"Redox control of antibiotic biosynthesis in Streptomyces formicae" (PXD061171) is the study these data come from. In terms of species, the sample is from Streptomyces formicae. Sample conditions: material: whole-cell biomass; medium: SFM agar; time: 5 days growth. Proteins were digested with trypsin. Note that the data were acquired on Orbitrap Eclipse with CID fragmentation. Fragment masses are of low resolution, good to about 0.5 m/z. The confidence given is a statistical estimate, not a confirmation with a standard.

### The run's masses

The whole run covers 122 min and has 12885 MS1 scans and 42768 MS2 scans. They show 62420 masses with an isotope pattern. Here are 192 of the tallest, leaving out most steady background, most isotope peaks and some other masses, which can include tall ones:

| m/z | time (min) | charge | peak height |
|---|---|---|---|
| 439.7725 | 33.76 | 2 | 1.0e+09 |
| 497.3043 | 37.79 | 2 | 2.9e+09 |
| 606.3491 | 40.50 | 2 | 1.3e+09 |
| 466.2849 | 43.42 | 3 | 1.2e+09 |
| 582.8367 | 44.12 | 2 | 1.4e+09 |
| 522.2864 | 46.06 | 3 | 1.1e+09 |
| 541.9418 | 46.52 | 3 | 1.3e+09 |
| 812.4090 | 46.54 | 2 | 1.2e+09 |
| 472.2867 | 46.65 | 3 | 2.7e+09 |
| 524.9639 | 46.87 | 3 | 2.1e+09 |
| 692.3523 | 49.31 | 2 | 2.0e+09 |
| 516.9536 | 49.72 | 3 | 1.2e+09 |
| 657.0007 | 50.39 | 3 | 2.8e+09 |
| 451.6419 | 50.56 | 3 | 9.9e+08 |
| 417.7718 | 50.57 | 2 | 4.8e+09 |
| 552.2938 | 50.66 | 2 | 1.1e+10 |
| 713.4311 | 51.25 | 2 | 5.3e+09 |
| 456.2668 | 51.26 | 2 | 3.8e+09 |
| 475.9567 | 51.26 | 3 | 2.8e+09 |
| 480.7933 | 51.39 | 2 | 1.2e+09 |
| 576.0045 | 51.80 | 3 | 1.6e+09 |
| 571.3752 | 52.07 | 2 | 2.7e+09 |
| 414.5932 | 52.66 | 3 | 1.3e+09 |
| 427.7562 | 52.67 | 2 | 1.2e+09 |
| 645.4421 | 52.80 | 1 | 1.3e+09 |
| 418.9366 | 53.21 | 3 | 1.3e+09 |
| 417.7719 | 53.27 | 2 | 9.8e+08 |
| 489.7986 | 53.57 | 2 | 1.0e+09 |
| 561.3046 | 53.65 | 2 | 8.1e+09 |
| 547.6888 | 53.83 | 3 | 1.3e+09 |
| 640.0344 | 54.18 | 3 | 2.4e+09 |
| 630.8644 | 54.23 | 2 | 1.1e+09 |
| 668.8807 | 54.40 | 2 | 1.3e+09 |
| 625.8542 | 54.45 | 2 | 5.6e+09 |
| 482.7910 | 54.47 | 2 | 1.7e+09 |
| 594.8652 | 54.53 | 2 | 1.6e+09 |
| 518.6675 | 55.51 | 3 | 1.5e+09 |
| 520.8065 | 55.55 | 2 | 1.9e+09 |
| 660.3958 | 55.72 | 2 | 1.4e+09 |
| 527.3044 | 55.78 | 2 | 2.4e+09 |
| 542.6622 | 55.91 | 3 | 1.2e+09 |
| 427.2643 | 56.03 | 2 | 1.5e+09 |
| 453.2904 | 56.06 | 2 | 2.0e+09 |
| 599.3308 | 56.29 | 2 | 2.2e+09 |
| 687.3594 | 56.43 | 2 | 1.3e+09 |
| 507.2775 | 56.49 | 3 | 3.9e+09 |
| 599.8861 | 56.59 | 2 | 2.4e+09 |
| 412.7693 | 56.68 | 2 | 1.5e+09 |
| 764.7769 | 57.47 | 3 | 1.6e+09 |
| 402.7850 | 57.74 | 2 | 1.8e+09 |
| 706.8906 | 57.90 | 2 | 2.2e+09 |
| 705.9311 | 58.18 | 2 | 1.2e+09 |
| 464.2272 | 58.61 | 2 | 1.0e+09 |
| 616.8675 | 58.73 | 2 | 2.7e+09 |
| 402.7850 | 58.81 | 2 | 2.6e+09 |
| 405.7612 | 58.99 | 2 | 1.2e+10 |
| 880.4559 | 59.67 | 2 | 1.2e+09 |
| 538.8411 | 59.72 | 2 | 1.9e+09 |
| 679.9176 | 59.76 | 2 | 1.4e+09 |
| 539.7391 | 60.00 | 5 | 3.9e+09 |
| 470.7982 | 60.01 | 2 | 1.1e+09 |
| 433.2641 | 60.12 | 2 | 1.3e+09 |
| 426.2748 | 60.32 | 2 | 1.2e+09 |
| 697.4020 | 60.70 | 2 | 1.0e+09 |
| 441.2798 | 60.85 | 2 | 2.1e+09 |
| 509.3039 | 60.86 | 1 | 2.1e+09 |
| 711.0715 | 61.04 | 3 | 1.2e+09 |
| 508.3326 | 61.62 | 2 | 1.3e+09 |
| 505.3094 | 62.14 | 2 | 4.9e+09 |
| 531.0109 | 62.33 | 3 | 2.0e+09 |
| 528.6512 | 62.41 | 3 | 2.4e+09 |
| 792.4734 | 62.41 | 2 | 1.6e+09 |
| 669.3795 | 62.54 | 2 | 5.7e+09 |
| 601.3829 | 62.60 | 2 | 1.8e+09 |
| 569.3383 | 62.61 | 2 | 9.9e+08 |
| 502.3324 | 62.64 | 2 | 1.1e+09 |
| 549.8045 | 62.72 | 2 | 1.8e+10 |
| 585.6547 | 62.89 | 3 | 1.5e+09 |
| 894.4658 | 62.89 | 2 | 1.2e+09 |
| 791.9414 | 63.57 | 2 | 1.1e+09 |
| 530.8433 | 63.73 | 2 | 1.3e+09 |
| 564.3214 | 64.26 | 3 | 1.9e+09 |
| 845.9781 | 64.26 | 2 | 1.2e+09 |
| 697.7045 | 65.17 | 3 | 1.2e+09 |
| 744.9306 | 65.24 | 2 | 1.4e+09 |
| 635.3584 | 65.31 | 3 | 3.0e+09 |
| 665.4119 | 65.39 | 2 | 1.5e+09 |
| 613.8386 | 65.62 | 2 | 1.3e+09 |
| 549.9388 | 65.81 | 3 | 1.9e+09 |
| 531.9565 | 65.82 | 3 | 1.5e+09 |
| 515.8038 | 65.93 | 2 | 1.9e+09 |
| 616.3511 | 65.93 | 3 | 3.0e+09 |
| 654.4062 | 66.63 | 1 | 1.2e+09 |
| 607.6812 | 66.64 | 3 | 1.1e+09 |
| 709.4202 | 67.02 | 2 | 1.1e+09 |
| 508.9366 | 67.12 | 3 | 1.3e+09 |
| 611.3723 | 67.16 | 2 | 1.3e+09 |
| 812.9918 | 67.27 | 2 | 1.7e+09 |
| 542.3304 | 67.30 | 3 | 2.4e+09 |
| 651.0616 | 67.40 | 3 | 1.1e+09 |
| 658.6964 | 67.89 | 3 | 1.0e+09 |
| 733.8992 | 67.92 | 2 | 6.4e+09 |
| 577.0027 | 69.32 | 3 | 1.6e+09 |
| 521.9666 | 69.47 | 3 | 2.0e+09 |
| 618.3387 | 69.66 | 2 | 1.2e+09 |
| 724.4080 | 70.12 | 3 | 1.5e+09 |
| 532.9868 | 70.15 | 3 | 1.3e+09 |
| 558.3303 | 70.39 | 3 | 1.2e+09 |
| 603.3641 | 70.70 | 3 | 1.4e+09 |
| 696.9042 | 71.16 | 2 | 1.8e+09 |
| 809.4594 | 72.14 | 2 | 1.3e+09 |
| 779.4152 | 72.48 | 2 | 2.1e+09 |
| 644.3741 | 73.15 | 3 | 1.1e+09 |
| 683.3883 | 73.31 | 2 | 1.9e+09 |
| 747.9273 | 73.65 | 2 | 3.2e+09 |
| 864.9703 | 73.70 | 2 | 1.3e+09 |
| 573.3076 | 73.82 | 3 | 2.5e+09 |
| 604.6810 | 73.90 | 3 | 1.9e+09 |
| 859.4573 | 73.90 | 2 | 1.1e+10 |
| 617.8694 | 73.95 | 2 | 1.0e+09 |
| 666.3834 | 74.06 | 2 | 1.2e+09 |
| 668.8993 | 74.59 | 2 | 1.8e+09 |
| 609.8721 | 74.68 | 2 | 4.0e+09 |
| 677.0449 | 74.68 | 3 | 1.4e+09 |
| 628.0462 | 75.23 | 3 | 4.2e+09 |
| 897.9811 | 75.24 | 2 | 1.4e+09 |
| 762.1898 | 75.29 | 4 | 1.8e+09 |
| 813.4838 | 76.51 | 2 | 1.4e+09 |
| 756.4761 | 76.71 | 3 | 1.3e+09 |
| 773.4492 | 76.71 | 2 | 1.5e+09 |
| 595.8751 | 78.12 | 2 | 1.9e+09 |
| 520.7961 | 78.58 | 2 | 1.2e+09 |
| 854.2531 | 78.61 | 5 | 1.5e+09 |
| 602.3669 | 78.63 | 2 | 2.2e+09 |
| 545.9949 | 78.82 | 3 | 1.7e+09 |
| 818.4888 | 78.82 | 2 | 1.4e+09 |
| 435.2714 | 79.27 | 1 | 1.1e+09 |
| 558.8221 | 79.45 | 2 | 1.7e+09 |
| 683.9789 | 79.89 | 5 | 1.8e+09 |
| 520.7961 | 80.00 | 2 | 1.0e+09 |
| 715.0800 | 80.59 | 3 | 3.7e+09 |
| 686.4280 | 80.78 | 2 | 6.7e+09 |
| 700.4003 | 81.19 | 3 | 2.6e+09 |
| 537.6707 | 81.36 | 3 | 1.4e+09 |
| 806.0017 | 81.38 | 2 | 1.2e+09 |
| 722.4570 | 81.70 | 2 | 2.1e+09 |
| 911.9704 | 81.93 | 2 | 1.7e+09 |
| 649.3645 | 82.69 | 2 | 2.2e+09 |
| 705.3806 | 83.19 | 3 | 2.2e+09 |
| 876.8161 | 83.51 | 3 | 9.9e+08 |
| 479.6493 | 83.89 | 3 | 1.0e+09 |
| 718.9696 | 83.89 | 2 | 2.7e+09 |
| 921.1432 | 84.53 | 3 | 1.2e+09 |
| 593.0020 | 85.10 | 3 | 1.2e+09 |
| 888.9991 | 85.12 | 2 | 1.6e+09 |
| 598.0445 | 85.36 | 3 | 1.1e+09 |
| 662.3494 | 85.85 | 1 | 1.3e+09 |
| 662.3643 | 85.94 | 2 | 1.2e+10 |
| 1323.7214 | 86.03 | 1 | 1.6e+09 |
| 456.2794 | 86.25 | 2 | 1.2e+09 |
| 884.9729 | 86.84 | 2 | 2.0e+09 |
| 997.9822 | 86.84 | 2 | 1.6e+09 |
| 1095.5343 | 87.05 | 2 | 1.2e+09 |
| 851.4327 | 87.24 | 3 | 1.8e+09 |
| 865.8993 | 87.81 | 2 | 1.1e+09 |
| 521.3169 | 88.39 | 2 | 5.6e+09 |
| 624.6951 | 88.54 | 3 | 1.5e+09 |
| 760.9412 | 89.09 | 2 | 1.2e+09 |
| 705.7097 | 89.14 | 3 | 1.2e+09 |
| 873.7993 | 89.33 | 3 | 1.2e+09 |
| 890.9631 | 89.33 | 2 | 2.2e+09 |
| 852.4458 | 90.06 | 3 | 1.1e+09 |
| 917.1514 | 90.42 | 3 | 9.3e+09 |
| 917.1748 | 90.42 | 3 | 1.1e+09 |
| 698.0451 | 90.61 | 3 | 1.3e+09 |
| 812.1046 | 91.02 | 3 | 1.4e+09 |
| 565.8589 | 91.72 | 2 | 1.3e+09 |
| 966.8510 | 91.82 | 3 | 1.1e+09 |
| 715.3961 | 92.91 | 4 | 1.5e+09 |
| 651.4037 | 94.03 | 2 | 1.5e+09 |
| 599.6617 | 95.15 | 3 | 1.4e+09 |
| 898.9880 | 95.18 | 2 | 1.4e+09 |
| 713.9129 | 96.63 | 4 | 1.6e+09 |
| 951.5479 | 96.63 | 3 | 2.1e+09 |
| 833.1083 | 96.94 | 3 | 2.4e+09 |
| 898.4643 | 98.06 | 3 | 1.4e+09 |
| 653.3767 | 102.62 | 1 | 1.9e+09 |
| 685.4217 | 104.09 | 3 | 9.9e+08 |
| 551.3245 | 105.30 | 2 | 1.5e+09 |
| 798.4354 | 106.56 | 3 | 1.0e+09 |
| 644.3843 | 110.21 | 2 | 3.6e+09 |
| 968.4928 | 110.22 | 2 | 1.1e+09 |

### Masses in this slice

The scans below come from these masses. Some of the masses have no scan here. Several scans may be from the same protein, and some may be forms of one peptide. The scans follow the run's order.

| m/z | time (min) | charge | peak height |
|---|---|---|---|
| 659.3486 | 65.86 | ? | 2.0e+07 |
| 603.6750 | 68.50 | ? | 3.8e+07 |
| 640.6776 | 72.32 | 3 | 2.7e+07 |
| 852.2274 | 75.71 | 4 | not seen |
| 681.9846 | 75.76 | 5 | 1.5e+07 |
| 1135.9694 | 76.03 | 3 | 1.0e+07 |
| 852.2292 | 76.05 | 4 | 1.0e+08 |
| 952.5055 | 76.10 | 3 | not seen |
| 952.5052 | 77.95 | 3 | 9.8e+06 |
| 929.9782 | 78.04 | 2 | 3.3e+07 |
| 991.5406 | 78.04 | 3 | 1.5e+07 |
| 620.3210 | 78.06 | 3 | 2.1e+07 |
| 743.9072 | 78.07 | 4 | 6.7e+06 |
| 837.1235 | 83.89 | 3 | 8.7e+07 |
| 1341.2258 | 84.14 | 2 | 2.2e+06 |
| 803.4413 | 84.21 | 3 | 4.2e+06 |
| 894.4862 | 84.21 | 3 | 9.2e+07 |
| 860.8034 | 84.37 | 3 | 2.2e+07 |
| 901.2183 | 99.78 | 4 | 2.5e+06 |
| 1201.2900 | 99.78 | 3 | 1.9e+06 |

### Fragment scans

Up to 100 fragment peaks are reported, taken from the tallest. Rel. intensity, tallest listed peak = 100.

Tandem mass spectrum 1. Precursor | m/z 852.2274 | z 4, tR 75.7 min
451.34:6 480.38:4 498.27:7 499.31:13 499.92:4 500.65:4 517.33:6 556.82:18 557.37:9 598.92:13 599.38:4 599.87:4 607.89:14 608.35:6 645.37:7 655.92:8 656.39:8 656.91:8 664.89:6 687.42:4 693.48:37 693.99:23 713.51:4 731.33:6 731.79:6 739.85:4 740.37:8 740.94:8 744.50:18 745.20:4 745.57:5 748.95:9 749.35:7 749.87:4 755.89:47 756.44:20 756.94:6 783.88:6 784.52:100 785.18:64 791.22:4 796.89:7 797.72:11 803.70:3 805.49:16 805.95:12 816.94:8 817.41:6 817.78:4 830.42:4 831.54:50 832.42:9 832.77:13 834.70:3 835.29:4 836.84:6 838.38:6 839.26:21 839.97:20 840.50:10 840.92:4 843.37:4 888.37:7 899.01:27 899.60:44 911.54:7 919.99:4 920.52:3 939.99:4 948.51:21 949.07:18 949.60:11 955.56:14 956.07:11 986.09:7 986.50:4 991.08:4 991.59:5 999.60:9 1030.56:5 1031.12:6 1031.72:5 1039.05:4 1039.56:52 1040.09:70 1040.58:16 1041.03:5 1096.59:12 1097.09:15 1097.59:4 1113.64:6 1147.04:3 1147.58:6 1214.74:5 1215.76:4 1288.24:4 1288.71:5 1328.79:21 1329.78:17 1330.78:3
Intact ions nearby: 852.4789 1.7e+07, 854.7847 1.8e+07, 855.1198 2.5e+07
Fragment annotation: {"y_1 +K[+304.2071]": 451.34, "y_5^2": 556.82, "y_8^2 +PDW": 755.89, "y_9^2 +G": 784.52, "y_11^2 +TQ": 899.01, "y_12^2 +L": 955.56, "y_14^2 +PA": 1039.56, "y_14^3": 693.48, "y_15^2 +N": 1097.09, "y_19^2": 1288.24, "b_2 +[+304.2071]-LV": 517.33, "b_3 +Q": 645.37, "b_4 +V": 744.50, "b_5 +S": 831.54, "b_7 +PA": 999.60, "b_8 +N": 1113.64, "b_9 +T": 1214.74, "b_10 +N": 1328.79, "b_12^2 +PA": 748.95, "b_13^2 +L": 805.49, "b_16^2 +TQG": 948.51, "b_2-H2O or y_4^2": 499.31, "b_5 isotope": 832.42, "b_9 isotope": 1215.76, "b_10 isotope": 1329.78}
Best candidate: [+304.2071]-LVQVSPANTNPALTQGPDWN[+0.9840]GGK[+304.2071]K[+304.2071]
Probability correct: 0.95

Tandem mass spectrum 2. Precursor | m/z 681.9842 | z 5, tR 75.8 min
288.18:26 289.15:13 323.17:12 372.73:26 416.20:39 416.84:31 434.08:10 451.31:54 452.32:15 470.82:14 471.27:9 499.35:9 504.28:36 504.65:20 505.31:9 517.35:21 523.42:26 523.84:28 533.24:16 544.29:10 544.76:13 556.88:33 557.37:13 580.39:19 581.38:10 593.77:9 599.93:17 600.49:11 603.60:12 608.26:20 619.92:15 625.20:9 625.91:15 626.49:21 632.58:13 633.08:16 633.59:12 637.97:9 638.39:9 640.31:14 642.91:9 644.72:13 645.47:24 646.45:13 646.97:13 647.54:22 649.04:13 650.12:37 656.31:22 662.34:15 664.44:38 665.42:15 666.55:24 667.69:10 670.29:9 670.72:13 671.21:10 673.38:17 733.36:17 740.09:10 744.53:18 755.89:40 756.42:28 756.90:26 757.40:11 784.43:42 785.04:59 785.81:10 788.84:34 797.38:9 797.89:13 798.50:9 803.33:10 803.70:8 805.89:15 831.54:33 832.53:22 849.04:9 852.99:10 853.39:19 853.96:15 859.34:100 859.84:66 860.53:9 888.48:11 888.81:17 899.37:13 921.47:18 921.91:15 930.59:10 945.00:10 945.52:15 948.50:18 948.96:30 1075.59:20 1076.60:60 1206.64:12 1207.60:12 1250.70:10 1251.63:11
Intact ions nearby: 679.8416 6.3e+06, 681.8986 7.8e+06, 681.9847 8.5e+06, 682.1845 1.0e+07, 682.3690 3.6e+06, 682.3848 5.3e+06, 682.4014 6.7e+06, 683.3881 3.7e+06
The same neutral mass as scan 1, in a different charge state and at about the same time. Recurring here: that scan's b_3, b_4, b_5, b_16^2, y_1, y_5^2, y_8^2 and y_9^2.
Fragment annotation: {"y_1 +K[+304.2071]": 451.31, "y_5^2": 556.88, "y_6^2 +W": 650.12, "y_8^2 +PD": 755.89, "y_9^2 +G": 784.43, "y_19^3": 859.34, "b_2 +[+304.2071]-LV": 517.35, "b_3 +Q": 645.47, "b_4 +V": 744.53, "b_5 +S": 831.54, "b_16^2": 948.96, "b_2-H2O or y_4^2": 499.35, "y_1 isotope": 452.32, "b_3 isotope": 646.45, "b_5 isotope": 832.53}
Best candidate: [+304.2071]-LVQVSPANTNPALTQGPDWN[+0.9840]GGK[+304.2071]K[+304.2071]
Probability correct: 0.95

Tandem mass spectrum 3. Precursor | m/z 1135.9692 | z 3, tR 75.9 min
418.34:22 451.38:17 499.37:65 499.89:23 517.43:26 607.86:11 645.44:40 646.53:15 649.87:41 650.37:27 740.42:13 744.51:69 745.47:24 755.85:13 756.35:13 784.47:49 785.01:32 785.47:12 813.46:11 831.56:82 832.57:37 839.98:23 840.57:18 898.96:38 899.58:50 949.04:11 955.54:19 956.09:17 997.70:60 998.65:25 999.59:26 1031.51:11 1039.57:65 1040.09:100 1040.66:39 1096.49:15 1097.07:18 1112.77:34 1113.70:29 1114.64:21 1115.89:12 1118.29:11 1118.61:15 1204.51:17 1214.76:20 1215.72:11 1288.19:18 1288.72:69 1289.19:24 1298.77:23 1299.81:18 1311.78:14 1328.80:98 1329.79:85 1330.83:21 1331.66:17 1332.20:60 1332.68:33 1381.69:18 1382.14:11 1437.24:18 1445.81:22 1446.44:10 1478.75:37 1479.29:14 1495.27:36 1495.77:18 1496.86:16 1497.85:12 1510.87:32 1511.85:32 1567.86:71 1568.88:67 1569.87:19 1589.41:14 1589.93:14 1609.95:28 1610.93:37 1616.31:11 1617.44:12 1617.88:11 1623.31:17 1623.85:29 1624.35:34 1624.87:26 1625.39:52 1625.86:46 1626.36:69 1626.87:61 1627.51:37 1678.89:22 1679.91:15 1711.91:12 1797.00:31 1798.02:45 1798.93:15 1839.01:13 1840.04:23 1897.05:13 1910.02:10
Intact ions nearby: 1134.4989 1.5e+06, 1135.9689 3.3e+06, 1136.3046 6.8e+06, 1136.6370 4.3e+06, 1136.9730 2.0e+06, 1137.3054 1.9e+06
The same neutral mass as scan 2, at another charge and at about the same time. Shared peaks include that scan's b_2, b_3, b_4, b_5, y_1, y_6^2 and y_9^2.
Fragment annotation: {"y_1 +K[+304.2071]": 451.38, "y_4 +GGK[+304.2071]": 997.70, "y_5 +N[+0.9840]": 1112.77, "y_6 +W": 1298.77, "y_6^2": 649.87, "y_8 +PD": 1510.87, "y_9 +G": 1567.86, "y_9^2": 784.47, "y_11 +TQ": 1797.00, "y_12 +L": 1910.02, "y_12^2": 955.54, "y_14^2 +PA": 1039.57, "y_15^2 +N": 1097.07, "y_17^2 +NT": 1204.51, "y_19^2 +PA": 1288.19, "y_20^2 +S": 1332.20, "y_21^2 +V": 1381.69, "y_23^2 +VQ": 1495.27, "b_1 +[+304.2071]-L": 418.34, "b_2 +V": 517.43, "b_3 +Q": 645.44, "b_4 +V": 744.51, "b_5 +S": 831.56, "b_7 +PA": 999.59, "b_9 +NT": 1214.76, "b_10 +N": 1328.80, "b_13 +PAL": 1609.95, "b_15 +TQ": 1839.01, "y_10-NH3": 1678.89, "b_5-H2O": 813.46, "b_10-NH3": 1311.78, "b_2-H2O or y_4^2": 499.37, "b_3 isotope": 646.53, "b_4 isotope": 745.47, "b_5 isotope": 832.57, "y_4 isotope": 998.65, "b_9 isotope": 1215.72, "y_6 isotope": 1299.81, "b_10 isotope": 1329.79, "y_8 isotope": 1511.85, "y_9 isotope": 1568.88, "y_10-NH3 isotope": 1679.91}
Best candidate: [+304.2071]-LVQVSPANTNPALTQGPDWN[+0.9840]GGK[+304.2071]K[+304.2071]
Probability correct: 0.95

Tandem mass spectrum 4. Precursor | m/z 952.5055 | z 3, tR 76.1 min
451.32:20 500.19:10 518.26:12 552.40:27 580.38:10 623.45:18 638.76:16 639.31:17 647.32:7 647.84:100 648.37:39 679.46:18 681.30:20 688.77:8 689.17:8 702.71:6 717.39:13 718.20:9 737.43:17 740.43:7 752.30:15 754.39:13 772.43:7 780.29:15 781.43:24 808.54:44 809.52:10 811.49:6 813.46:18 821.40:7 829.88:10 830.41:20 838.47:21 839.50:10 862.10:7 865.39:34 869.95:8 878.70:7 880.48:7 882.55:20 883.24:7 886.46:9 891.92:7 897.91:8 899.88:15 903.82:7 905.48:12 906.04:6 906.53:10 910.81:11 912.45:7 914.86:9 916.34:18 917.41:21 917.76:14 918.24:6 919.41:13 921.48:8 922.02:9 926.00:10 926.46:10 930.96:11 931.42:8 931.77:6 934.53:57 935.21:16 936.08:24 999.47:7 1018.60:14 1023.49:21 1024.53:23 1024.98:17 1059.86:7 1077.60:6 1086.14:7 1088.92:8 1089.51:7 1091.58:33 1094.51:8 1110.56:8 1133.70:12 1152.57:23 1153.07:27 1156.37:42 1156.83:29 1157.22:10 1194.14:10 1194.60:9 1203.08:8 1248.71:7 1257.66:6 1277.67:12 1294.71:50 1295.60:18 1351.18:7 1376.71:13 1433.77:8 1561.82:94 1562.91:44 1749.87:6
Fragment annotation: {"y_1 +K[+304.2071]": 451.32, "y_2 +T": 552.40, "y_3 +A": 623.45, "y_4 +N": 737.43, "y_5 +T": 838.47, "y_7 +GQ": 1023.49, "y_8 +S": 1110.56, "y_10 +PS": 1294.71, "y_10^2": 647.84, "y_12^2 +GQ": 740.43, "y_14^2 +DQ": 862.10, "y_15^2 +D": 919.41, "y_17^2 +PL": 1024.53, "y_18^2 +E": 1088.92, "b_2 +FK[+304.2071]": 580.38, "b_3 +V": 679.46, "b_4 +E": 808.54, "b_5 +P": 905.48, "b_6 +L": 1018.60, "b_7 +D": 1133.70, "b_8 +D": 1248.71, "b_9 +Q": 1376.71, "b_9^2": 689.17, "b_10 +G": 1433.77, "b_10^2": 717.39, "b_11 +Q": 1561.82, "b_11^2": 781.43, "b_12^2 +P": 830.41, "b_19^2": 1153.07, "b_20^2 +T": 1203.08, "y_10-NH3": 1277.67, "b_11-H2O^2": 772.43, "b_20-H2O^2": 1194.14, "b_4 isotope": 809.52, "y_5 isotope": 839.50, "y_10 isotope": 1295.60, "b_11 isotope": 1562.91}
Best candidate: FK[+304.2071]VEPLDDQGQPSSGQTNATK[+304.2071]
Probability correct: 0.99

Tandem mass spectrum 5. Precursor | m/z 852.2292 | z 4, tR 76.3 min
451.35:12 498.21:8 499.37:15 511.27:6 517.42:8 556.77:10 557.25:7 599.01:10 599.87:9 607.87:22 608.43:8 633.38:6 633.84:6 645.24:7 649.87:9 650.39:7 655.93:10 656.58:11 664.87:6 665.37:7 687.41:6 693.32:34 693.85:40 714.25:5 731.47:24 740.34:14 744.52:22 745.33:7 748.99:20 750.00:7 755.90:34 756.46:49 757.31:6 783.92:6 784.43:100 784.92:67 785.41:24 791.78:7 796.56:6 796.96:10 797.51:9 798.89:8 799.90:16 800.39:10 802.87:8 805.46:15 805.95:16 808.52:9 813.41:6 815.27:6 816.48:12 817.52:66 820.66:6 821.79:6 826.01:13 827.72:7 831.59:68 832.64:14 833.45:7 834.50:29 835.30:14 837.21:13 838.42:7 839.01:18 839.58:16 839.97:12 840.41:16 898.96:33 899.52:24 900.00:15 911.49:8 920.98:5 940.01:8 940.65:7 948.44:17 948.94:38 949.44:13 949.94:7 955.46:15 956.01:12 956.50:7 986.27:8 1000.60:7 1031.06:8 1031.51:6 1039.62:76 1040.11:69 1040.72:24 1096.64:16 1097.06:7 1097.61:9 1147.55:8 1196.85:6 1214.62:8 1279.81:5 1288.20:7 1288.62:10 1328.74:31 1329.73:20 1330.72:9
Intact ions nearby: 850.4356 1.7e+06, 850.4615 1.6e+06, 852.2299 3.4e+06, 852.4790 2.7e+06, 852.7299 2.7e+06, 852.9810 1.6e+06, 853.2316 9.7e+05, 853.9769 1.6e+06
Same neutral mass as scan 3, in a different charge state and at about the same time. Recurring here: scan 3's b_9, b_10, y_1, y_6^2, y_9^2, y_12^2, y_14^2 and y_19^2.
Fragment annotation: {"y_1 +K[+304.2071]": 451.35, "y_3 +GK[+304.2071]": 940.65, "y_6^2 +WN[+0.9840]G": 649.87, "y_8^2 +PD": 755.90, "y_9^2 +G": 784.43, "y_11^2 +TQ": 898.96, "y_12^2 +L": 955.46, "y_14^2 +PA": 1039.62, "y_14^3": 693.85, "y_19^2": 1288.62, "b_2 +[+304.2071]-LV": 517.42, "b_4 +QV": 744.52, "b_5 +S": 831.59, "b_9": 1214.62, "b_10 +N": 1328.74, "b_12^2 +PA": 748.99, "b_13^2 +L": 805.95, "b_16^2 +TQG": 948.94, "b_2-H2O or y_4^2": 499.37, "y_15^2 or b_8-NH3": 1096.64, "b_19^2 or y_16^2": 1147.55, "b_4 isotope": 745.33, "b_5 isotope": 832.64, "b_10 isotope": 1329.73}
Best candidate: [+304.2071]-LVQVSPANTNPALTQGPDWN[+0.9840]GGK[+304.2071]K[+304.2071]
Probability correct: 0.99

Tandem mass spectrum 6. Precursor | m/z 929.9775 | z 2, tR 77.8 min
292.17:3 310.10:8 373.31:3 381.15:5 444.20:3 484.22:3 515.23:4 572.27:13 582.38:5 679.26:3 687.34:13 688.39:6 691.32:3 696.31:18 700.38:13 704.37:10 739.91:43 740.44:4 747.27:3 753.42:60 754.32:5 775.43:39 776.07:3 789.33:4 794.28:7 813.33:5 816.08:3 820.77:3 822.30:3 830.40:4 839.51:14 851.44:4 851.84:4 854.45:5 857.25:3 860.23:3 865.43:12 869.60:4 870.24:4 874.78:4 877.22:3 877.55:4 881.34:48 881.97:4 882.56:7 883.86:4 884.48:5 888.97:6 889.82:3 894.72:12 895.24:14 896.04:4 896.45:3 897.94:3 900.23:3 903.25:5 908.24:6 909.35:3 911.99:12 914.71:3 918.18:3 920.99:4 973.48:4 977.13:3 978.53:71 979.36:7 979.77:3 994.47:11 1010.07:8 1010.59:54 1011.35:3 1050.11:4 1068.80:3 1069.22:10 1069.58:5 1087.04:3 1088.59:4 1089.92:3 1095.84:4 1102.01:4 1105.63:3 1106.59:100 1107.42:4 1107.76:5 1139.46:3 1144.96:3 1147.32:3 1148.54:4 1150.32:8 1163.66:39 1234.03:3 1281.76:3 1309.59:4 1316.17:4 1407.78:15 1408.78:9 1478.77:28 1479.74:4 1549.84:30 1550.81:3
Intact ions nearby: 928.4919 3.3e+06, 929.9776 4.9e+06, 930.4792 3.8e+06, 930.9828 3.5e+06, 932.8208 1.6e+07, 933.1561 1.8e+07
Fragment annotation: {"y_2 +QY": 310.10, "y_3 +A": 381.15, "y_6 +PFA": 696.31, "y_7 +G": 753.42, "y_8 +Q": 881.34, "y_9 +I": 994.47, "b_6": 865.43, "b_7 +I": 978.53, "b_8 +Q": 1106.59, "b_9 +G": 1163.66, "b_11 +PF": 1407.78, "b_12 +A": 1478.77, "b_13 +A": 1549.84, "y_2-H2O": 292.17, "b_8-H2O": 1088.59, "prec-H2O^2": 920.99, "y_7 isotope": 754.32, "b_7 isotope": 979.36, "b_8 isotope": 1107.42, "b_11 isotope": 1408.78, "b_12 isotope": 1479.74, "b_13 isotope": 1550.81}
Best candidate: [+304.2071]-TATTDAIQGPFAAQY
Probability correct: 0.99

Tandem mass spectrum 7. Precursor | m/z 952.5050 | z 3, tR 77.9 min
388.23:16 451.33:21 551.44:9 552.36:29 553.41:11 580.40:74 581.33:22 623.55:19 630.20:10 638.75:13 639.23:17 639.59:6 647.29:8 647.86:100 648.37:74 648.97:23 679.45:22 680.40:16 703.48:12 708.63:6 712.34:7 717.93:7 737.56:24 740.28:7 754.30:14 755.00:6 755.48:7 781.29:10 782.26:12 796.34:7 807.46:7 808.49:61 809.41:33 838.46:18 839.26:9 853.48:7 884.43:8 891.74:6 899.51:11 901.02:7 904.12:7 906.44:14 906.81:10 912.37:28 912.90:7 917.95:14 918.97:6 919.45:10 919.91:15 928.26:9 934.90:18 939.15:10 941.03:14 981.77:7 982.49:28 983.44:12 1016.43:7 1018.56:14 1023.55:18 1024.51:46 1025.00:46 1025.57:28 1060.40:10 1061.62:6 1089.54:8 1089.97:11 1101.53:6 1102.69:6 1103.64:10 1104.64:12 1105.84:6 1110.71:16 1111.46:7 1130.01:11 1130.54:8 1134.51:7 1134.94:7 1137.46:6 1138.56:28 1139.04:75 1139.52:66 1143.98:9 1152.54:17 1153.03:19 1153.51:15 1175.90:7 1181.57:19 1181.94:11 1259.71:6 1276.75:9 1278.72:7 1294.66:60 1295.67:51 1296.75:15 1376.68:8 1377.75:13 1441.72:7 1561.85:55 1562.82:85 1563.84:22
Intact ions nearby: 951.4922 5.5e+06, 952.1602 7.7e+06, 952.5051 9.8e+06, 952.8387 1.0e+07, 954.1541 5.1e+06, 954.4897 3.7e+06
The same precursor as scan 4, but 2 min later. The peaks in common include that scan's y_4, y_5, y_7, y_8, y_10, y_10^2, y_12^2 and y_17^2.
Fragment annotation: {"y_1 +K[+304.2071]": 451.33, "y_2 +T": 552.36, "y_3 +A": 623.55, "y_4 +N": 737.56, "y_5 +T": 838.46, "y_7 +GQ": 1023.55, "y_8 +S": 1110.71, "y_10 +PS": 1294.66, "y_10^2": 647.86, "y_11^2 +Q": 712.34, "y_12^2 +G": 740.28, "y_15^2 +DDQ": 919.91, "y_17^2 +PL": 1024.51, "y_19^2 +VE": 1139.04, "b_2 +FK[+304.2071]": 580.40, "b_3 +V": 679.45, "b_4 +E": 808.49, "b_6 +PL": 1018.56, "b_9 +DDQ": 1376.68, "b_11 +GQ": 1561.85, "b_11^2": 781.29, "b_19^2": 1153.03, "y_2 isotope": 553.41, "b_2 isotope": 581.33, "b_4 isotope": 809.41, "y_10 isotope": 1295.67}
Best candidate: FK[+304.2071]VEPLDDQGQPSSGQTNATK[+304.2071]
Probability correct: 0.99

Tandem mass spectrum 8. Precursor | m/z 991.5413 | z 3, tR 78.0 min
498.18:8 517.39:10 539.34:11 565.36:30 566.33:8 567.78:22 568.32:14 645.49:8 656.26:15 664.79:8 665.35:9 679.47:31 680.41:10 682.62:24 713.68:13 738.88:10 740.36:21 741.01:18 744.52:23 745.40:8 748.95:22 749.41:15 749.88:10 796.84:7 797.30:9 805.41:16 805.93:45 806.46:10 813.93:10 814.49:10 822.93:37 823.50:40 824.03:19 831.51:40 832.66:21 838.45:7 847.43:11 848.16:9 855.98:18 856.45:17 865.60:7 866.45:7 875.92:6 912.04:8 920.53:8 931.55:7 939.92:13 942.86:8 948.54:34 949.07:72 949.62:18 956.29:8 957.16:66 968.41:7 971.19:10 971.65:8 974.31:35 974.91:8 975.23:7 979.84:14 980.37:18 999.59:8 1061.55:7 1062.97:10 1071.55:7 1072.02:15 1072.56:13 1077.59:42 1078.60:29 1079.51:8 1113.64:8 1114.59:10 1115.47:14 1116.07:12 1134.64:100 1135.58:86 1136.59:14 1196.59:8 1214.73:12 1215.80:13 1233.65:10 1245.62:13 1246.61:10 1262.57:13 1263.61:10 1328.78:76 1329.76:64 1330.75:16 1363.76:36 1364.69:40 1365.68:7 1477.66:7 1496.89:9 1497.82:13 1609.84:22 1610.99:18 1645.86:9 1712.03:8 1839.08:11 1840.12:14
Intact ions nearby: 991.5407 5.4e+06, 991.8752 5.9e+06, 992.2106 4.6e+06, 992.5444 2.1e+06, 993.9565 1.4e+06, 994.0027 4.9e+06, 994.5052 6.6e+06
Against scan 1, the neutral mass is about 433.28 Da lighter. The peaks in common include scan 1's b_5, b_7, b_8, b_9, b_10, b_12^2, b_13^2 and b_16^2. Shifted by that mass, divided by the ion's charge: scan 1's y_8^2 to 539.34 (y_7^2 here), y_9^2 to 567.78 (y_8^2 here), y_11^2 to 682.62 (y_10^2 here), y_12^2 to 738.88 (y_11^2 here), y_14^2 to 822.93 (y_13^2 here).
Fragment annotation: {"y_3 +GGK[+304.2071]": 565.36, "y_4 +N": 679.47, "y_5 +W": 865.60, "y_7 +PD": 1077.59, "y_7^2": 539.34, "y_8 +G": 1134.64, "y_8^2": 567.78, "y_9 +Q": 1262.57, "y_10 +T": 1363.76, "y_10^2": 682.62, "y_11^2 +L": 738.88, "y_13^2 +PA": 822.93, "y_18^2": 1071.55, "b_2 +[+304.2071]-LV": 517.39, "b_3 +Q": 645.49, "b_4 +V": 744.52, "b_5 +S": 831.51, "b_7 +PA": 999.59, "b_8 +N": 1113.64, "b_9 +T": 1214.73, "b_10 +N": 1328.78, "b_11^2 +P": 713.68, "b_12 +A": 1496.89, "b_12^2": 748.95, "b_13 +L": 1609.84, "b_13^2": 805.93, "b_14^2 +T": 855.98, "b_15 +Q": 1839.08, "b_16^2 +G": 948.54, "y_9-NH3": 1245.62, "a_7": 971.65, "y_3 isotope": 566.33, "y_4 isotope": 680.41, "b_4 isotope": 745.40, "b_5 isotope": 832.66, "y_7 isotope": 1078.60, "y_8 isotope": 1135.58, "y_9-NH3 isotope": 1246.61, "y_9 isotope": 1263.61, "b_10 isotope": 1329.76, "b_13 isotope": 1610.99, "b_15 isotope": 1840.12}
Best candidate: [+304.2071]-LVQVSPANTNPALTQGPDWNGGK[+304.2071]
Probability correct: 0.99

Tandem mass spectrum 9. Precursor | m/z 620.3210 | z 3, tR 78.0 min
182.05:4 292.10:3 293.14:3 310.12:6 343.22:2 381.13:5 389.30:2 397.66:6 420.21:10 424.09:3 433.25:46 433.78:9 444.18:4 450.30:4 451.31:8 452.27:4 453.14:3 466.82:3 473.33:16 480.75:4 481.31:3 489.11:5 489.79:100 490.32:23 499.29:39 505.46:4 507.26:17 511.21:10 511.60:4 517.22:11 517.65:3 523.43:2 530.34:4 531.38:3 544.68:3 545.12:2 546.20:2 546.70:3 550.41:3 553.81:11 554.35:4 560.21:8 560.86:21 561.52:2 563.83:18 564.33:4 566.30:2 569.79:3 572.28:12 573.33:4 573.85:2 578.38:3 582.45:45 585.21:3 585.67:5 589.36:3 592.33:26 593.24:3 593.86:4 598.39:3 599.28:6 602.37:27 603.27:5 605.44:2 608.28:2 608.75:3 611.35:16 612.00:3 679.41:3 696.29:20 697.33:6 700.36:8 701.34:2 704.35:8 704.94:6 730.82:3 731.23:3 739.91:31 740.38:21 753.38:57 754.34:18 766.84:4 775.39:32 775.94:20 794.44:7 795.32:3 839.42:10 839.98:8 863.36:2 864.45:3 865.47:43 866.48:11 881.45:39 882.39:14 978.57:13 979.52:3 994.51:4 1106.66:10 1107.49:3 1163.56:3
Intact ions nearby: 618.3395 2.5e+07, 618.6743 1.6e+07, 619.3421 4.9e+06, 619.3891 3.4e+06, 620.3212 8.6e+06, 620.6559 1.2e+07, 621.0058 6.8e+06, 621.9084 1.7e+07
The same neutral mass as scan 6, in a different charge state and at about the same time. Shared peaks include that scan's b_7, b_8, y_2, y_3, y_6, y_7, y_8 and y_9.
Fragment annotation: {"y_1 +Y": 182.05, "y_2 +Q": 310.12, "y_3 +A": 381.13, "y_5 +FA": 599.28, "y_6 +P": 696.29, "y_7 +G": 753.38, "y_8 +Q": 881.45, "y_9 +I": 994.51, "b_3 +[+304.2071]-TAT": 578.38, "b_4 +T": 679.41, "b_5 +D": 794.44, "b_6 +A": 865.47, "b_6^2": 433.25, "b_7 +I": 978.57, "b_7^2": 489.79, "b_8 +Q": 1106.66, "b_8^2": 553.81, "b_9^2 +G": 582.45, "b_11^2 +PF": 704.35, "b_12^2 +A": 739.91, "b_13^2 +A": 775.39, "b_14^2 +Q": 839.42, "a_3": 550.41, "y_6 isotope": 697.33, "y_7 isotope": 754.34, "b_5 isotope": 795.32, "b_6 isotope": 866.48, "y_8 isotope": 882.39, "b_7 isotope": 979.52, "b_8 isotope": 1107.49}
Best candidate: [+304.2071]-TATTDAIQGPFAAQY
Probability correct: 0.99

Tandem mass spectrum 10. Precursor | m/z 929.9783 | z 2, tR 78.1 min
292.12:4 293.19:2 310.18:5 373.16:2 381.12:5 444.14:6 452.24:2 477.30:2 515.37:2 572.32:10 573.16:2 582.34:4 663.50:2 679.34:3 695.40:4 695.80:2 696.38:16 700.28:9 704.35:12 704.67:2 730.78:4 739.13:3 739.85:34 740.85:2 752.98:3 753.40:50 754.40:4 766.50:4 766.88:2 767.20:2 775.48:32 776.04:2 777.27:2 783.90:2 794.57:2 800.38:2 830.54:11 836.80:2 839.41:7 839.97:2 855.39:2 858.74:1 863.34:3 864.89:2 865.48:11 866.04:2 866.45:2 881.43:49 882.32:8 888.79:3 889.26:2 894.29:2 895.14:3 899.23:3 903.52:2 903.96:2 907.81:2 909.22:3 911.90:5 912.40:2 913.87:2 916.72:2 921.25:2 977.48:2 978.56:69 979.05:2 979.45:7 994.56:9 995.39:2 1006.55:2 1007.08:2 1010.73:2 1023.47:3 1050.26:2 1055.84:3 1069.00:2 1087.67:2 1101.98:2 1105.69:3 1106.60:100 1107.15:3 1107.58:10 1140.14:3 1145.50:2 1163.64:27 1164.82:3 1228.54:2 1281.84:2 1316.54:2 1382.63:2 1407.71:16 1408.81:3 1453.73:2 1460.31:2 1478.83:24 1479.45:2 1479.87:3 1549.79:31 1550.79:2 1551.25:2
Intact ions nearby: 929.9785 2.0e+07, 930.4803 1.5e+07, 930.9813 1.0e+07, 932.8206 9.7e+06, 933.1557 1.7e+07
The same neutral mass as scan 9, in a different charge state and at about the same time. The peaks in common include scan 9's b_7, b_8, y_2, y_3, y_6, y_7, y_8 and y_9.
Fragment annotation: {"y_2 +QY": 310.18, "y_3 +A": 381.12, "y_4 +A": 452.24, "y_6 +PF": 696.38, "y_7 +G": 753.40, "y_8 +Q": 881.43, "y_9 +I": 994.56, "b_6": 865.48, "b_7 +I": 978.56, "b_8 +Q": 1106.60, "b_9 +G": 1163.64, "b_11 +PF": 1407.71, "b_12 +A": 1478.83, "b_13 +A": 1549.79, "y_2-H2O": 292.12, "y_5-NH3": 582.34, "y_9-NH3": 977.48, "a_5": 766.50, "y_7 isotope": 754.40, "y_8 isotope": 882.32, "y_9 isotope": 995.39, "b_9 isotope": 1164.82, "b_11 isotope": 1408.81, "b_13 isotope": 1550.79}
Best candidate: [+304.2071]-TATTDAIQGPFAAQY
Probability correct: 0.99

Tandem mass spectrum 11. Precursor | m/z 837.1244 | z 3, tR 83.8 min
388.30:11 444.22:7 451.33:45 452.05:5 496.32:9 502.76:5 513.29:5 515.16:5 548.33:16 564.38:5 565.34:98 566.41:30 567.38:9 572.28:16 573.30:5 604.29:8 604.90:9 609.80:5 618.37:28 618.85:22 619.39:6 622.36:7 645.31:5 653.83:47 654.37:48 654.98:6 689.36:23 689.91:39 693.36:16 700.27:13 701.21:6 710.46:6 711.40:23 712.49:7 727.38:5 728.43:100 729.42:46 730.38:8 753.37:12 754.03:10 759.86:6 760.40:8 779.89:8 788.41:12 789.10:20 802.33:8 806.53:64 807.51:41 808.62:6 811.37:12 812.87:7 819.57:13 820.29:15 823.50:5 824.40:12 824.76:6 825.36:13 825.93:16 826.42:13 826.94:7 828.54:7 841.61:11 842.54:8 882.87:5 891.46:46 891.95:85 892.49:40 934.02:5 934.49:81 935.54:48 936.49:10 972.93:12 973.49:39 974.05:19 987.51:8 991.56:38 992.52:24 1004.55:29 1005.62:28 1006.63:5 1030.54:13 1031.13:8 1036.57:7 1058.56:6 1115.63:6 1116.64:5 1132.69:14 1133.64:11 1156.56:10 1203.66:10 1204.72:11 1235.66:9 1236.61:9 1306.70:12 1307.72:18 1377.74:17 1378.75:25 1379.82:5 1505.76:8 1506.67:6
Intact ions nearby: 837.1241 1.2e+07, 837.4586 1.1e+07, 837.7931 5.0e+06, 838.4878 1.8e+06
Fragment annotation: {"y_1 +K[+304.2071]": 451.33, "y_2 +N": 565.34, "y_3 +Y": 728.43, "y_4 +L": 841.61, "y_5 +Y": 1004.55, "y_5^2": 502.76, "y_6 +Q": 1132.69, "y_7 +A": 1203.66, "y_10^2 +PFA": 759.86, "b_3 +[+304.2071]-TTD": 622.36, "b_4 +A": 693.36, "b_5 +I": 806.53, "b_6 +Q": 934.49, "b_7 +G": 991.56, "b_9 +PF": 1235.66, "b_9^2": 618.37, "b_10 +A": 1306.70, "b_10^2": 653.83, "b_11 +A": 1377.74, "b_11^2": 689.36, "b_12 +Q": 1505.76, "b_12^2": 753.37, "b_14^2 +YL": 891.95, "b_15^2 +Y": 972.93, "y_2-NH3": 548.33, "y_3-H2O": 710.46, "y_4-H2O": 823.50, "y_5-NH3": 987.51, "y_6-NH3": 1115.63, "b_3-H2O": 604.29, "b_13-H2O^2": 825.93, "y_9^2 or y_3-NH3": 711.40, "y_11^2 or b_5-H2O": 788.41, "y_2 isotope": 566.41, "y_3 isotope": 729.42, "b_5 isotope": 807.51, "b_6 isotope": 935.54, "b_7 isotope": 992.52, "y_6-NH3 isotope": 1116.64, "y_6 isotope": 1133.64, "b_12 isotope": 1506.67}
Best candidate: [+304.2071]-TTDAIQGPFAAQYLYNK[+304.2071]
Probability correct: 0.99

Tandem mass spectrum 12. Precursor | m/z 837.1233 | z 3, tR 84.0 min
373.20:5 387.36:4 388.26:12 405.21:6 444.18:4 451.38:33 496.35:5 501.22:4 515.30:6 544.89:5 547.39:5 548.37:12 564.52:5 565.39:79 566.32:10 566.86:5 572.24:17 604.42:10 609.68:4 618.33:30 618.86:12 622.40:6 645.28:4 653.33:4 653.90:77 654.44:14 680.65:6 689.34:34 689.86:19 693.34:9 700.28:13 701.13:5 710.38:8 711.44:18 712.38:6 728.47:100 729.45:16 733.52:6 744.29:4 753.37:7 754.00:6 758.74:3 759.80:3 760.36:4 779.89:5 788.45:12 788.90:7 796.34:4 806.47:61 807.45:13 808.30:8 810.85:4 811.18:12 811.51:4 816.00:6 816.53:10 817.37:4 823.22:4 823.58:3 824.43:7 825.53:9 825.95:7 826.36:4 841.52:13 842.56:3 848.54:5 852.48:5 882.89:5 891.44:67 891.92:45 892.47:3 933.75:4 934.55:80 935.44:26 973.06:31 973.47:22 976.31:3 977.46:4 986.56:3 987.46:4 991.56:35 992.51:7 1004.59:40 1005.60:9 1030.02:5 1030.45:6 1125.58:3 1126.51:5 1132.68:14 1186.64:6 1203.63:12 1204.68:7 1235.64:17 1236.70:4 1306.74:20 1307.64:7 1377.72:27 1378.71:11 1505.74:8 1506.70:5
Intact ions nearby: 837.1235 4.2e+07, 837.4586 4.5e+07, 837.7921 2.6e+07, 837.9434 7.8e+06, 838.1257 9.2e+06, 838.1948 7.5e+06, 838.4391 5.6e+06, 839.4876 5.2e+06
The same precursor as scan 11 and at about the same time. Shared peaks include that scan's b_15^2, y_1, y_2, y_3, y_4, y_5, y_6 and y_7.
Fragment annotation: {"y_1 +K[+304.2071]": 451.38, "y_2 +N": 565.39, "y_3 +Y": 728.47, "y_4 +L": 841.52, "y_5 +Y": 1004.59, "y_6 +Q": 1132.68, "y_6^2": 566.86, "y_7 +A": 1203.63, "y_12^2": 852.48, "b_3 +[+304.2071]-TTD": 622.40, "b_4 +A": 693.34, "b_5 +I": 806.47, "b_6 +Q": 934.55, "b_7 +G": 991.56, "b_8^2 +P": 544.89, "b_9 +F": 1235.64, "b_9^2": 618.33, "b_10 +A": 1306.74, "b_10^2": 653.90, "b_11 +A": 1377.72, "b_11^2": 689.34, "b_12 +Q": 1505.74, "b_14^2 +YL": 891.44, "b_15^2 +Y": 973.06, "b_16^2 +N": 1030.02, "y_2-H2O": 547.39, "y_2-NH3": 548.37, "y_3-H2O": 710.38, "y_5-H2O": 986.56, "y_7-NH3": 1186.64, "b_3-H2O": 604.42, "y_9^2 or y_3-NH3": 711.44, "y_11^2 or b_5-H2O": 788.45, "y_2 isotope": 566.32, "y_3 isotope": 729.45, "b_5 isotope": 807.45, "y_4 isotope": 842.56, "b_6 isotope": 935.44, "b_7 isotope": 992.51, "y_5 isotope": 1005.60, "y_7 isotope": 1204.68, "b_9 isotope": 1236.70, "b_10 isotope": 1307.64, "b_11 isotope": 1378.71, "b_12 isotope": 1506.70}
Best candidate: [+304.2071]-TTDAIQGPFAAQYLYNK[+304.2071]
Probability correct: 0.99

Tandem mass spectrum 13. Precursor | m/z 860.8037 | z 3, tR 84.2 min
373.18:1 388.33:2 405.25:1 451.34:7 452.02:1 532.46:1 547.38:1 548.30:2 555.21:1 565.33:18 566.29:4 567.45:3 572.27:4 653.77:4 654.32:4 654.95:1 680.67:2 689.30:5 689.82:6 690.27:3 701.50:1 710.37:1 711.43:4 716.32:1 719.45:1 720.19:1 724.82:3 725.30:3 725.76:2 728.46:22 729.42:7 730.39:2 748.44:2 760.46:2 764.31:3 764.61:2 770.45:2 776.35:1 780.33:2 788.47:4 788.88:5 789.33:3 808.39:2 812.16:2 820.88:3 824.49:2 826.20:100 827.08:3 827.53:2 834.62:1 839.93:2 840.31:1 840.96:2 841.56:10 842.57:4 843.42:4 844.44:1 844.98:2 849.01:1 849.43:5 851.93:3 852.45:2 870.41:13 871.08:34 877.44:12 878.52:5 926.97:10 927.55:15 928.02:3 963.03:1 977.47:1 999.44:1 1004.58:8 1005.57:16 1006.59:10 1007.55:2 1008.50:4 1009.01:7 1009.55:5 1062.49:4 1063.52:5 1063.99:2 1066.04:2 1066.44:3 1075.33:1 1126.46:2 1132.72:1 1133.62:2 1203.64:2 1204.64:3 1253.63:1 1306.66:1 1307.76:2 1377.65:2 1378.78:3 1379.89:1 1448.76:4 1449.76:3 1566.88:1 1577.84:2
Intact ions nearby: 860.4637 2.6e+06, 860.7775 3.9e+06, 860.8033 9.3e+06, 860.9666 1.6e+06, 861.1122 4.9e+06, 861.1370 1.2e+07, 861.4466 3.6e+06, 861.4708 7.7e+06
Compared with scan 11, this peptide measures about 71.04 Da heavier. The peaks in common include scan 11's y_1, y_2, y_3, y_4, y_5 and y_7. Moved by the same mass, divided by the ion's charge: that scan's b_4 to 764.31 (b_5 here), b_5 to 877.44 (b_6 here), b_6 to 1005.57 (b_7 here), b_7 to 1062.49 (b_8 here), b_9^2 to 653.77 (b_10^2 here).
Fragment annotation: {"y_1 +K[+304.2071]": 451.34, "y_2 +N": 565.33, "y_3 +Y": 728.46, "y_4 +L": 841.56, "y_5 +Y": 1004.58, "y_7 +AQ": 1203.64, "y_11^2": 788.47, "b_5": 764.31, "b_6 +I": 877.44, "b_7 +Q": 1005.57, "b_8 +G": 1062.49, "b_10^2 +PF": 653.77, "b_11^2 +A": 689.30, "b_12 +A": 1448.76, "b_12^2": 724.82, "b_14^2 +QY": 870.41, "b_15^2 +L": 926.97, "b_16^2 +Y": 1008.50, "y_2-NH3": 548.30, "y_4-NH3": 824.49, "y_2 isotope": 566.29, "y_3 isotope": 729.42, "y_4 isotope": 842.57, "b_6 isotope": 878.52, "b_7 isotope": 1006.59, "b_12 isotope": 1449.76}
Best candidate: [+304.2071]-ATTDAIQGPFAAQYLYNK[+304.2071]
Probability correct: 0.99

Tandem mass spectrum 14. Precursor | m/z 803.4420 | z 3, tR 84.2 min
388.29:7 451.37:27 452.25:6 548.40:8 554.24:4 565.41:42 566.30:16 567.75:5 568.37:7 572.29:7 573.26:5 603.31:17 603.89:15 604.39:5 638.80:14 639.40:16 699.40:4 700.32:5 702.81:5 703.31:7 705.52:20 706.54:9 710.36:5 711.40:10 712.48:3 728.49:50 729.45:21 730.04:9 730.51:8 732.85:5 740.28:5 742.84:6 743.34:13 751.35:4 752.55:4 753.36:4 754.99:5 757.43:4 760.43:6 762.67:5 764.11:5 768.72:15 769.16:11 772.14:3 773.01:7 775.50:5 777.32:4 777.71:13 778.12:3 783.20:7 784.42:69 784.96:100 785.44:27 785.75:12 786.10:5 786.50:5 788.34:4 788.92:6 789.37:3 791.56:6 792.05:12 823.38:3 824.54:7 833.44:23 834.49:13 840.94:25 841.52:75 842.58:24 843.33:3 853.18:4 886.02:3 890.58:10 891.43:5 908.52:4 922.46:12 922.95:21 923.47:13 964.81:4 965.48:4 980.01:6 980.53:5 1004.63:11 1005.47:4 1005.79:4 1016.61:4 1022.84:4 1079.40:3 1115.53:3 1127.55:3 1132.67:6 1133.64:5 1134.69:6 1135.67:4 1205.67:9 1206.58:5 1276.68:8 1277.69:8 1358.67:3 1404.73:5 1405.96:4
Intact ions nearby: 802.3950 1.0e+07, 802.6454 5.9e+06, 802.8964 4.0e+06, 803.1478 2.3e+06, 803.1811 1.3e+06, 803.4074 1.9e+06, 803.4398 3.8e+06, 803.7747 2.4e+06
Against scan 12, this peptide measures about 101.04 Da lighter. Recurring here: that scan's y_1, y_2, y_3, y_4, y_5 and y_6. Shifted by that mass: scan 12's b_5 to 705.52 (b_4 here), b_6 to 833.44 (b_5 here), b_7 to 890.58 (b_6 here), b_9 to 1134.69 (b_8 here), b_10 to 1205.67 (b_9 here).
Fragment annotation: {"y_1 +K[+304.2071]": 451.37, "y_2 +N": 565.41, "y_3 +Y": 728.49, "y_4 +L": 841.52, "y_5 +Y": 1004.63, "y_6 +Q": 1132.67, "b_4": 705.52, "b_5 +Q": 833.44, "b_6 +G": 890.58, "b_8 +PF": 1134.69, "b_9 +A": 1205.67, "b_9^2": 603.31, "b_10 +A": 1276.68, "b_10^2": 638.80, "b_12^2 +QY": 784.42, "b_13^2 +L": 840.94, "b_14^2 +Y": 922.95, "y_2-NH3": 548.40, "y_4-NH3": 824.54, "y_9^2 or y_3-NH3": 711.40, "y_1 isotope": 452.25, "y_2 isotope": 566.30, "b_4 isotope": 706.54, "y_3 isotope": 729.45, "b_5 isotope": 834.49, "y_4 isotope": 842.58, "b_6 isotope": 891.43, "y_5 isotope": 1005.47, "y_6 isotope": 1133.64, "b_8 isotope": 1135.67, "b_9 isotope": 1206.58, "b_10 isotope": 1277.69}
Best candidate: [+304.2071]-TDAIQGPFAAQYLYNK[+304.2071]
Probability correct: 0.99

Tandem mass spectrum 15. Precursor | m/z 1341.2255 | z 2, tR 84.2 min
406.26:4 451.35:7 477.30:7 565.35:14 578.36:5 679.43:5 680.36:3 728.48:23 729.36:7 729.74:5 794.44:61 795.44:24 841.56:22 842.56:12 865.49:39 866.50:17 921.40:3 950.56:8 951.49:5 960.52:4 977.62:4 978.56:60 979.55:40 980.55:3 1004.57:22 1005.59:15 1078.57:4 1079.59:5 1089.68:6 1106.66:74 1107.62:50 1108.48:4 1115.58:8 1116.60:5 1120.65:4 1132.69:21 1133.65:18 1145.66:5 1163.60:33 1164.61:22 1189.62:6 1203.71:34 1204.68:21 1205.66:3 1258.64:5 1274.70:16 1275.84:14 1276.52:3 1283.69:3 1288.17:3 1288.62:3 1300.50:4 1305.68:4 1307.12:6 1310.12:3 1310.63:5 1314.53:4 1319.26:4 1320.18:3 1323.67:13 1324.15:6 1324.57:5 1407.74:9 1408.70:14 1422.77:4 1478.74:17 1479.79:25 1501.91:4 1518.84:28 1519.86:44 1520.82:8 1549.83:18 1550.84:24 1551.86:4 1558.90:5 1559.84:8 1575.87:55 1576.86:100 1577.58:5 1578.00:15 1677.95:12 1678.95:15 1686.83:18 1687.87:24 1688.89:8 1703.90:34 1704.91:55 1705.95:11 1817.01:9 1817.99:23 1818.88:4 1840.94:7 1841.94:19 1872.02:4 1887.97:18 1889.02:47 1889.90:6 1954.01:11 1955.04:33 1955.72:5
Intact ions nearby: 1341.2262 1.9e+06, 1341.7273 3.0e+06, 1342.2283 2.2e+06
Relative to scan 13, the neutral mass is about 101.05 Da heavier. Recurring here: that scan's y_1, y_2, y_3, y_4, y_5 and y_7. Shifted by that mass: that scan's b_5 to 865.49 (b_6 here), b_6 to 978.56 (b_7 here), b_7 to 1106.66 (b_8 here), b_8 to 1163.60 (b_9 here), b_12 to 1549.83 (b_13 here).
Fragment annotation: {"y_1 +K[+304.2071]": 451.35, "y_2 +N": 565.35, "y_3 +Y": 728.48, "y_4 +L": 841.56, "y_5 +Y": 1004.57, "y_6 +Q": 1132.69, "y_7 +A": 1203.71, "y_8 +A": 1274.70, "y_10 +PF": 1518.84, "y_11 +G": 1575.87, "y_12 +Q": 1703.90, "y_13 +I": 1817.01, "y_14 +A": 1887.97, "b_1 +[+304.2071]-T": 406.26, "b_2 +A": 477.30, "b_3 +T": 578.36, "b_4 +T": 679.43, "b_5 +D": 794.44, "b_6 +A": 865.49, "b_7 +I": 978.56, "b_8 +Q": 1106.66, "b_9 +G": 1163.60, "b_11 +PF": 1407.74, "b_12 +A": 1478.74, "b_13 +A": 1549.83, "b_14 +Q": 1677.95, "b_15 +Y": 1840.94, "b_16 +L": 1954.01, "y_6-NH3": 1115.58, "y_10-NH3": 1501.91, "y_11-NH3": 1558.90, "y_12-NH3": 1686.83, "b_7-H2O": 960.52, "b_8-NH3": 1089.68, "b_9-H2O": 1145.66, "a_7": 950.56, "a_8": 1078.57, "y_3 isotope": 729.36, "b_5 isotope": 795.44, "y_4 isotope": 842.56, "b_6 isotope": 866.50, "b_7 isotope": 979.55, "y_5 isotope": 1005.59, "b_8 isotope": 1107.62, "y_6-NH3 isotope": 1116.60, "y_6 isotope": 1133.65, "b_9 isotope": 1164.61, "y_7 isotope": 1204.68, "y_8 isotope": 1275.84, "b_14 isotope": 1678.95}
Best candidate: [+304.2071]-TATTDAIQGPFAAQYLYNK[+304.2071]
Probability correct: 0.99

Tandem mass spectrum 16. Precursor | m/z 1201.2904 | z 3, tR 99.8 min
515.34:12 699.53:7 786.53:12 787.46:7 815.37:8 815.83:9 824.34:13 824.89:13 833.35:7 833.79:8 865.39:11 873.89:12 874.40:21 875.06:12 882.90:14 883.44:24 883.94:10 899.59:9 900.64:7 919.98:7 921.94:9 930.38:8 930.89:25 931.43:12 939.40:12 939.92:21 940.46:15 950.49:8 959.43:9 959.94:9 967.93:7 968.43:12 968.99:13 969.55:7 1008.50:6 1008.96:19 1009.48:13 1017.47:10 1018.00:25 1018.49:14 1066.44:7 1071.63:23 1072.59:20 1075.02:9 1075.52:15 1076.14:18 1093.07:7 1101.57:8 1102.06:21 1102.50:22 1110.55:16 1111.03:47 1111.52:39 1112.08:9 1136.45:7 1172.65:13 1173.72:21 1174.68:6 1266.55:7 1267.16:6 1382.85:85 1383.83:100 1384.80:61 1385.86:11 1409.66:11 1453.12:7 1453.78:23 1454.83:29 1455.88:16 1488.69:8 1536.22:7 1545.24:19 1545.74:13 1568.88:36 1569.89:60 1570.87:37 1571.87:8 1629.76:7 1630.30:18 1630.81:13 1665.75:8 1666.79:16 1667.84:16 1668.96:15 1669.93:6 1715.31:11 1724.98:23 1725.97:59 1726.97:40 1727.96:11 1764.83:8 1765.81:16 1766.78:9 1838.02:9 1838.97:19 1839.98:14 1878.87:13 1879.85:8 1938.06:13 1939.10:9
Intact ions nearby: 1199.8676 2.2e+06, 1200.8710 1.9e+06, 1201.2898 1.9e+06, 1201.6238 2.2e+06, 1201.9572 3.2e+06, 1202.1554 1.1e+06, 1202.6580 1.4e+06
Fragment annotation: {"y_5": 515.34, "y_7 +AL": 699.53, "y_8 +S": 786.53, "y_9 +L": 899.59, "y_11 +GD": 1071.63, "y_12 +T": 1172.65, "y_14 +PL": 1382.85, "y_15 +A": 1453.78, "y_16 +D": 1568.88, "y_18 +GV": 1724.98, "y_19 +I": 1838.02, "y_19^2": 919.98, "y_20^2 +V": 968.99, "y_21^2 +V": 1018.49, "b_6": 950.49, "b_8 +DA": 1136.45, "b_15": 1665.75, "b_15^2": 833.35, "b_16 +V": 1764.83, "b_16^2": 882.90, "b_17^2 +I": 939.40, "b_18^2 +G": 968.43, "b_19^2 +V": 1018.00, "b_20^2 +D": 1075.02, "b_21^2 +A": 1110.55, "b_19-H2O^2": 1008.50, "b_21-H2O^2": 1101.57, "y_8 isotope": 787.46, "y_11 isotope": 1072.59}
Best candidate: DDDK[+304.2071]GDDAGGGGTTVVIGVDAPLTGDLSALGLGIR
Probability correct: 0.99

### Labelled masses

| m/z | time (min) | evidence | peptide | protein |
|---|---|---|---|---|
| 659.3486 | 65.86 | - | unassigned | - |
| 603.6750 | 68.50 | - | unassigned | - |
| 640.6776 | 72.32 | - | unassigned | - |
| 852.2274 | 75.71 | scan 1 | [+304.2071]-LVQVSPANTNPALTQGPDWN[+0.9840]GGK[+304.2071]K[+304.2071] | Branched-chain amino acid ABC transporter, amino acid-binding protein (A0A291Q5U5) |
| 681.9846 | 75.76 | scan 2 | [+304.2071]-LVQVSPANTNPALTQGPDWN[+0.9840]GGK[+304.2071]K[+304.2071] | Branched-chain amino acid ABC transporter, amino acid-binding protein (A0A291Q5U5) |
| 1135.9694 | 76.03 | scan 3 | [+304.2071]-LVQVSPANTNPALTQGPDWN[+0.9840]GGK[+304.2071]K[+304.2071] | Branched-chain amino acid ABC transporter, amino acid-binding protein (A0A291Q5U5) |
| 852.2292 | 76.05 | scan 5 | [+304.2071]-LVQVSPANTNPALTQGPDWN[+0.9840]GGK[+304.2071]K[+304.2071] | Branched-chain amino acid ABC transporter, amino acid-binding protein (A0A291Q5U5) |
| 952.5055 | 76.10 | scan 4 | FK[+304.2071]VEPLDDQGQPSSGQTNATK[+304.2071] | Branched-chain amino acid ABC transporter, amino acid-binding protein (A0A291Q5U5) |
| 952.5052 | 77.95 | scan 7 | FK[+304.2071]VEPLDDQGQPSSGQTNATK[+304.2071] | Branched-chain amino acid ABC transporter, amino acid-binding protein (A0A291Q5U5) |
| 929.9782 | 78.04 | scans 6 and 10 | [+304.2071]-TATTDAIQGPFAAQY | Branched-chain amino acid ABC transporter, amino acid-binding protein (A0A291Q5U5) |
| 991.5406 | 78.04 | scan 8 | [+304.2071]-LVQVSPANTNPALTQGPDWNGGK[+304.2071] | Branched-chain amino acid ABC transporter, amino acid-binding protein (A0A291Q5U5) |
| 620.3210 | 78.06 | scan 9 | [+304.2071]-TATTDAIQGPFAAQY | Branched-chain amino acid ABC transporter, amino acid-binding protein (A0A291Q5U5) |
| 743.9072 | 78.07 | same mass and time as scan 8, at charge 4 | [+304.2071]-LVQVSPANTNPALTQGPDWNGGK[+304.2071] | Branched-chain amino acid ABC transporter, amino acid-binding protein (A0A291Q5U5) |
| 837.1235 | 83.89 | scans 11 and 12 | [+304.2071]-TTDAIQGPFAAQYLYNK[+304.2071] | Branched-chain amino acid ABC transporter, amino acid-binding protein (A0A291Q5U5) |
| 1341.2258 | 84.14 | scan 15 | [+304.2071]-TATTDAIQGPFAAQYLYNK[+304.2071] | Branched-chain amino acid ABC transporter, amino acid-binding protein (A0A291Q5U5) |
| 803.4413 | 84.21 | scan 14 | [+304.2071]-TDAIQGPFAAQYLYNK[+304.2071] | Branched-chain amino acid ABC transporter, amino acid-binding protein (A0A291Q5U5) |
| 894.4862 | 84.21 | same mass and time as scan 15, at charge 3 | [+304.2071]-TATTDAIQGPFAAQYLYNK[+304.2071] | Branched-chain amino acid ABC transporter, amino acid-binding protein (A0A291Q5U5) |
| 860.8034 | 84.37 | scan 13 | [+304.2071]-ATTDAIQGPFAAQYLYNK[+304.2071] | Branched-chain amino acid ABC transporter, amino acid-binding protein (A0A291Q5U5) |
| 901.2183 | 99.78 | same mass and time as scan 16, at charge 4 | DDDK[+304.2071]GDDAGGGGTTVVIGVDAPLTGDLSALGLGIR | Branched-chain amino acid ABC transporter, amino acid-binding protein (A0A291Q5U5) |
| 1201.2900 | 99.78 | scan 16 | DDDK[+304.2071]GDDAGGGGTTVVIGVDAPLTGDLSALGLGIR | Branched-chain amino acid ABC transporter, amino acid-binding protein (A0A291Q5U5) |

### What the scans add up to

- Scans 1, 2, 3, 4, 5, 6, 7, 8, 9, 10, 11, 12, 13, 14, 15 and 16: 9 peptides of Branched-chain amino acid ABC transporter, amino acid-binding protein (KY5_1964, A0A291Q5U5). These scans cover residues 27-61, 82-102, 133-156 and 166-184 of its 418 residues.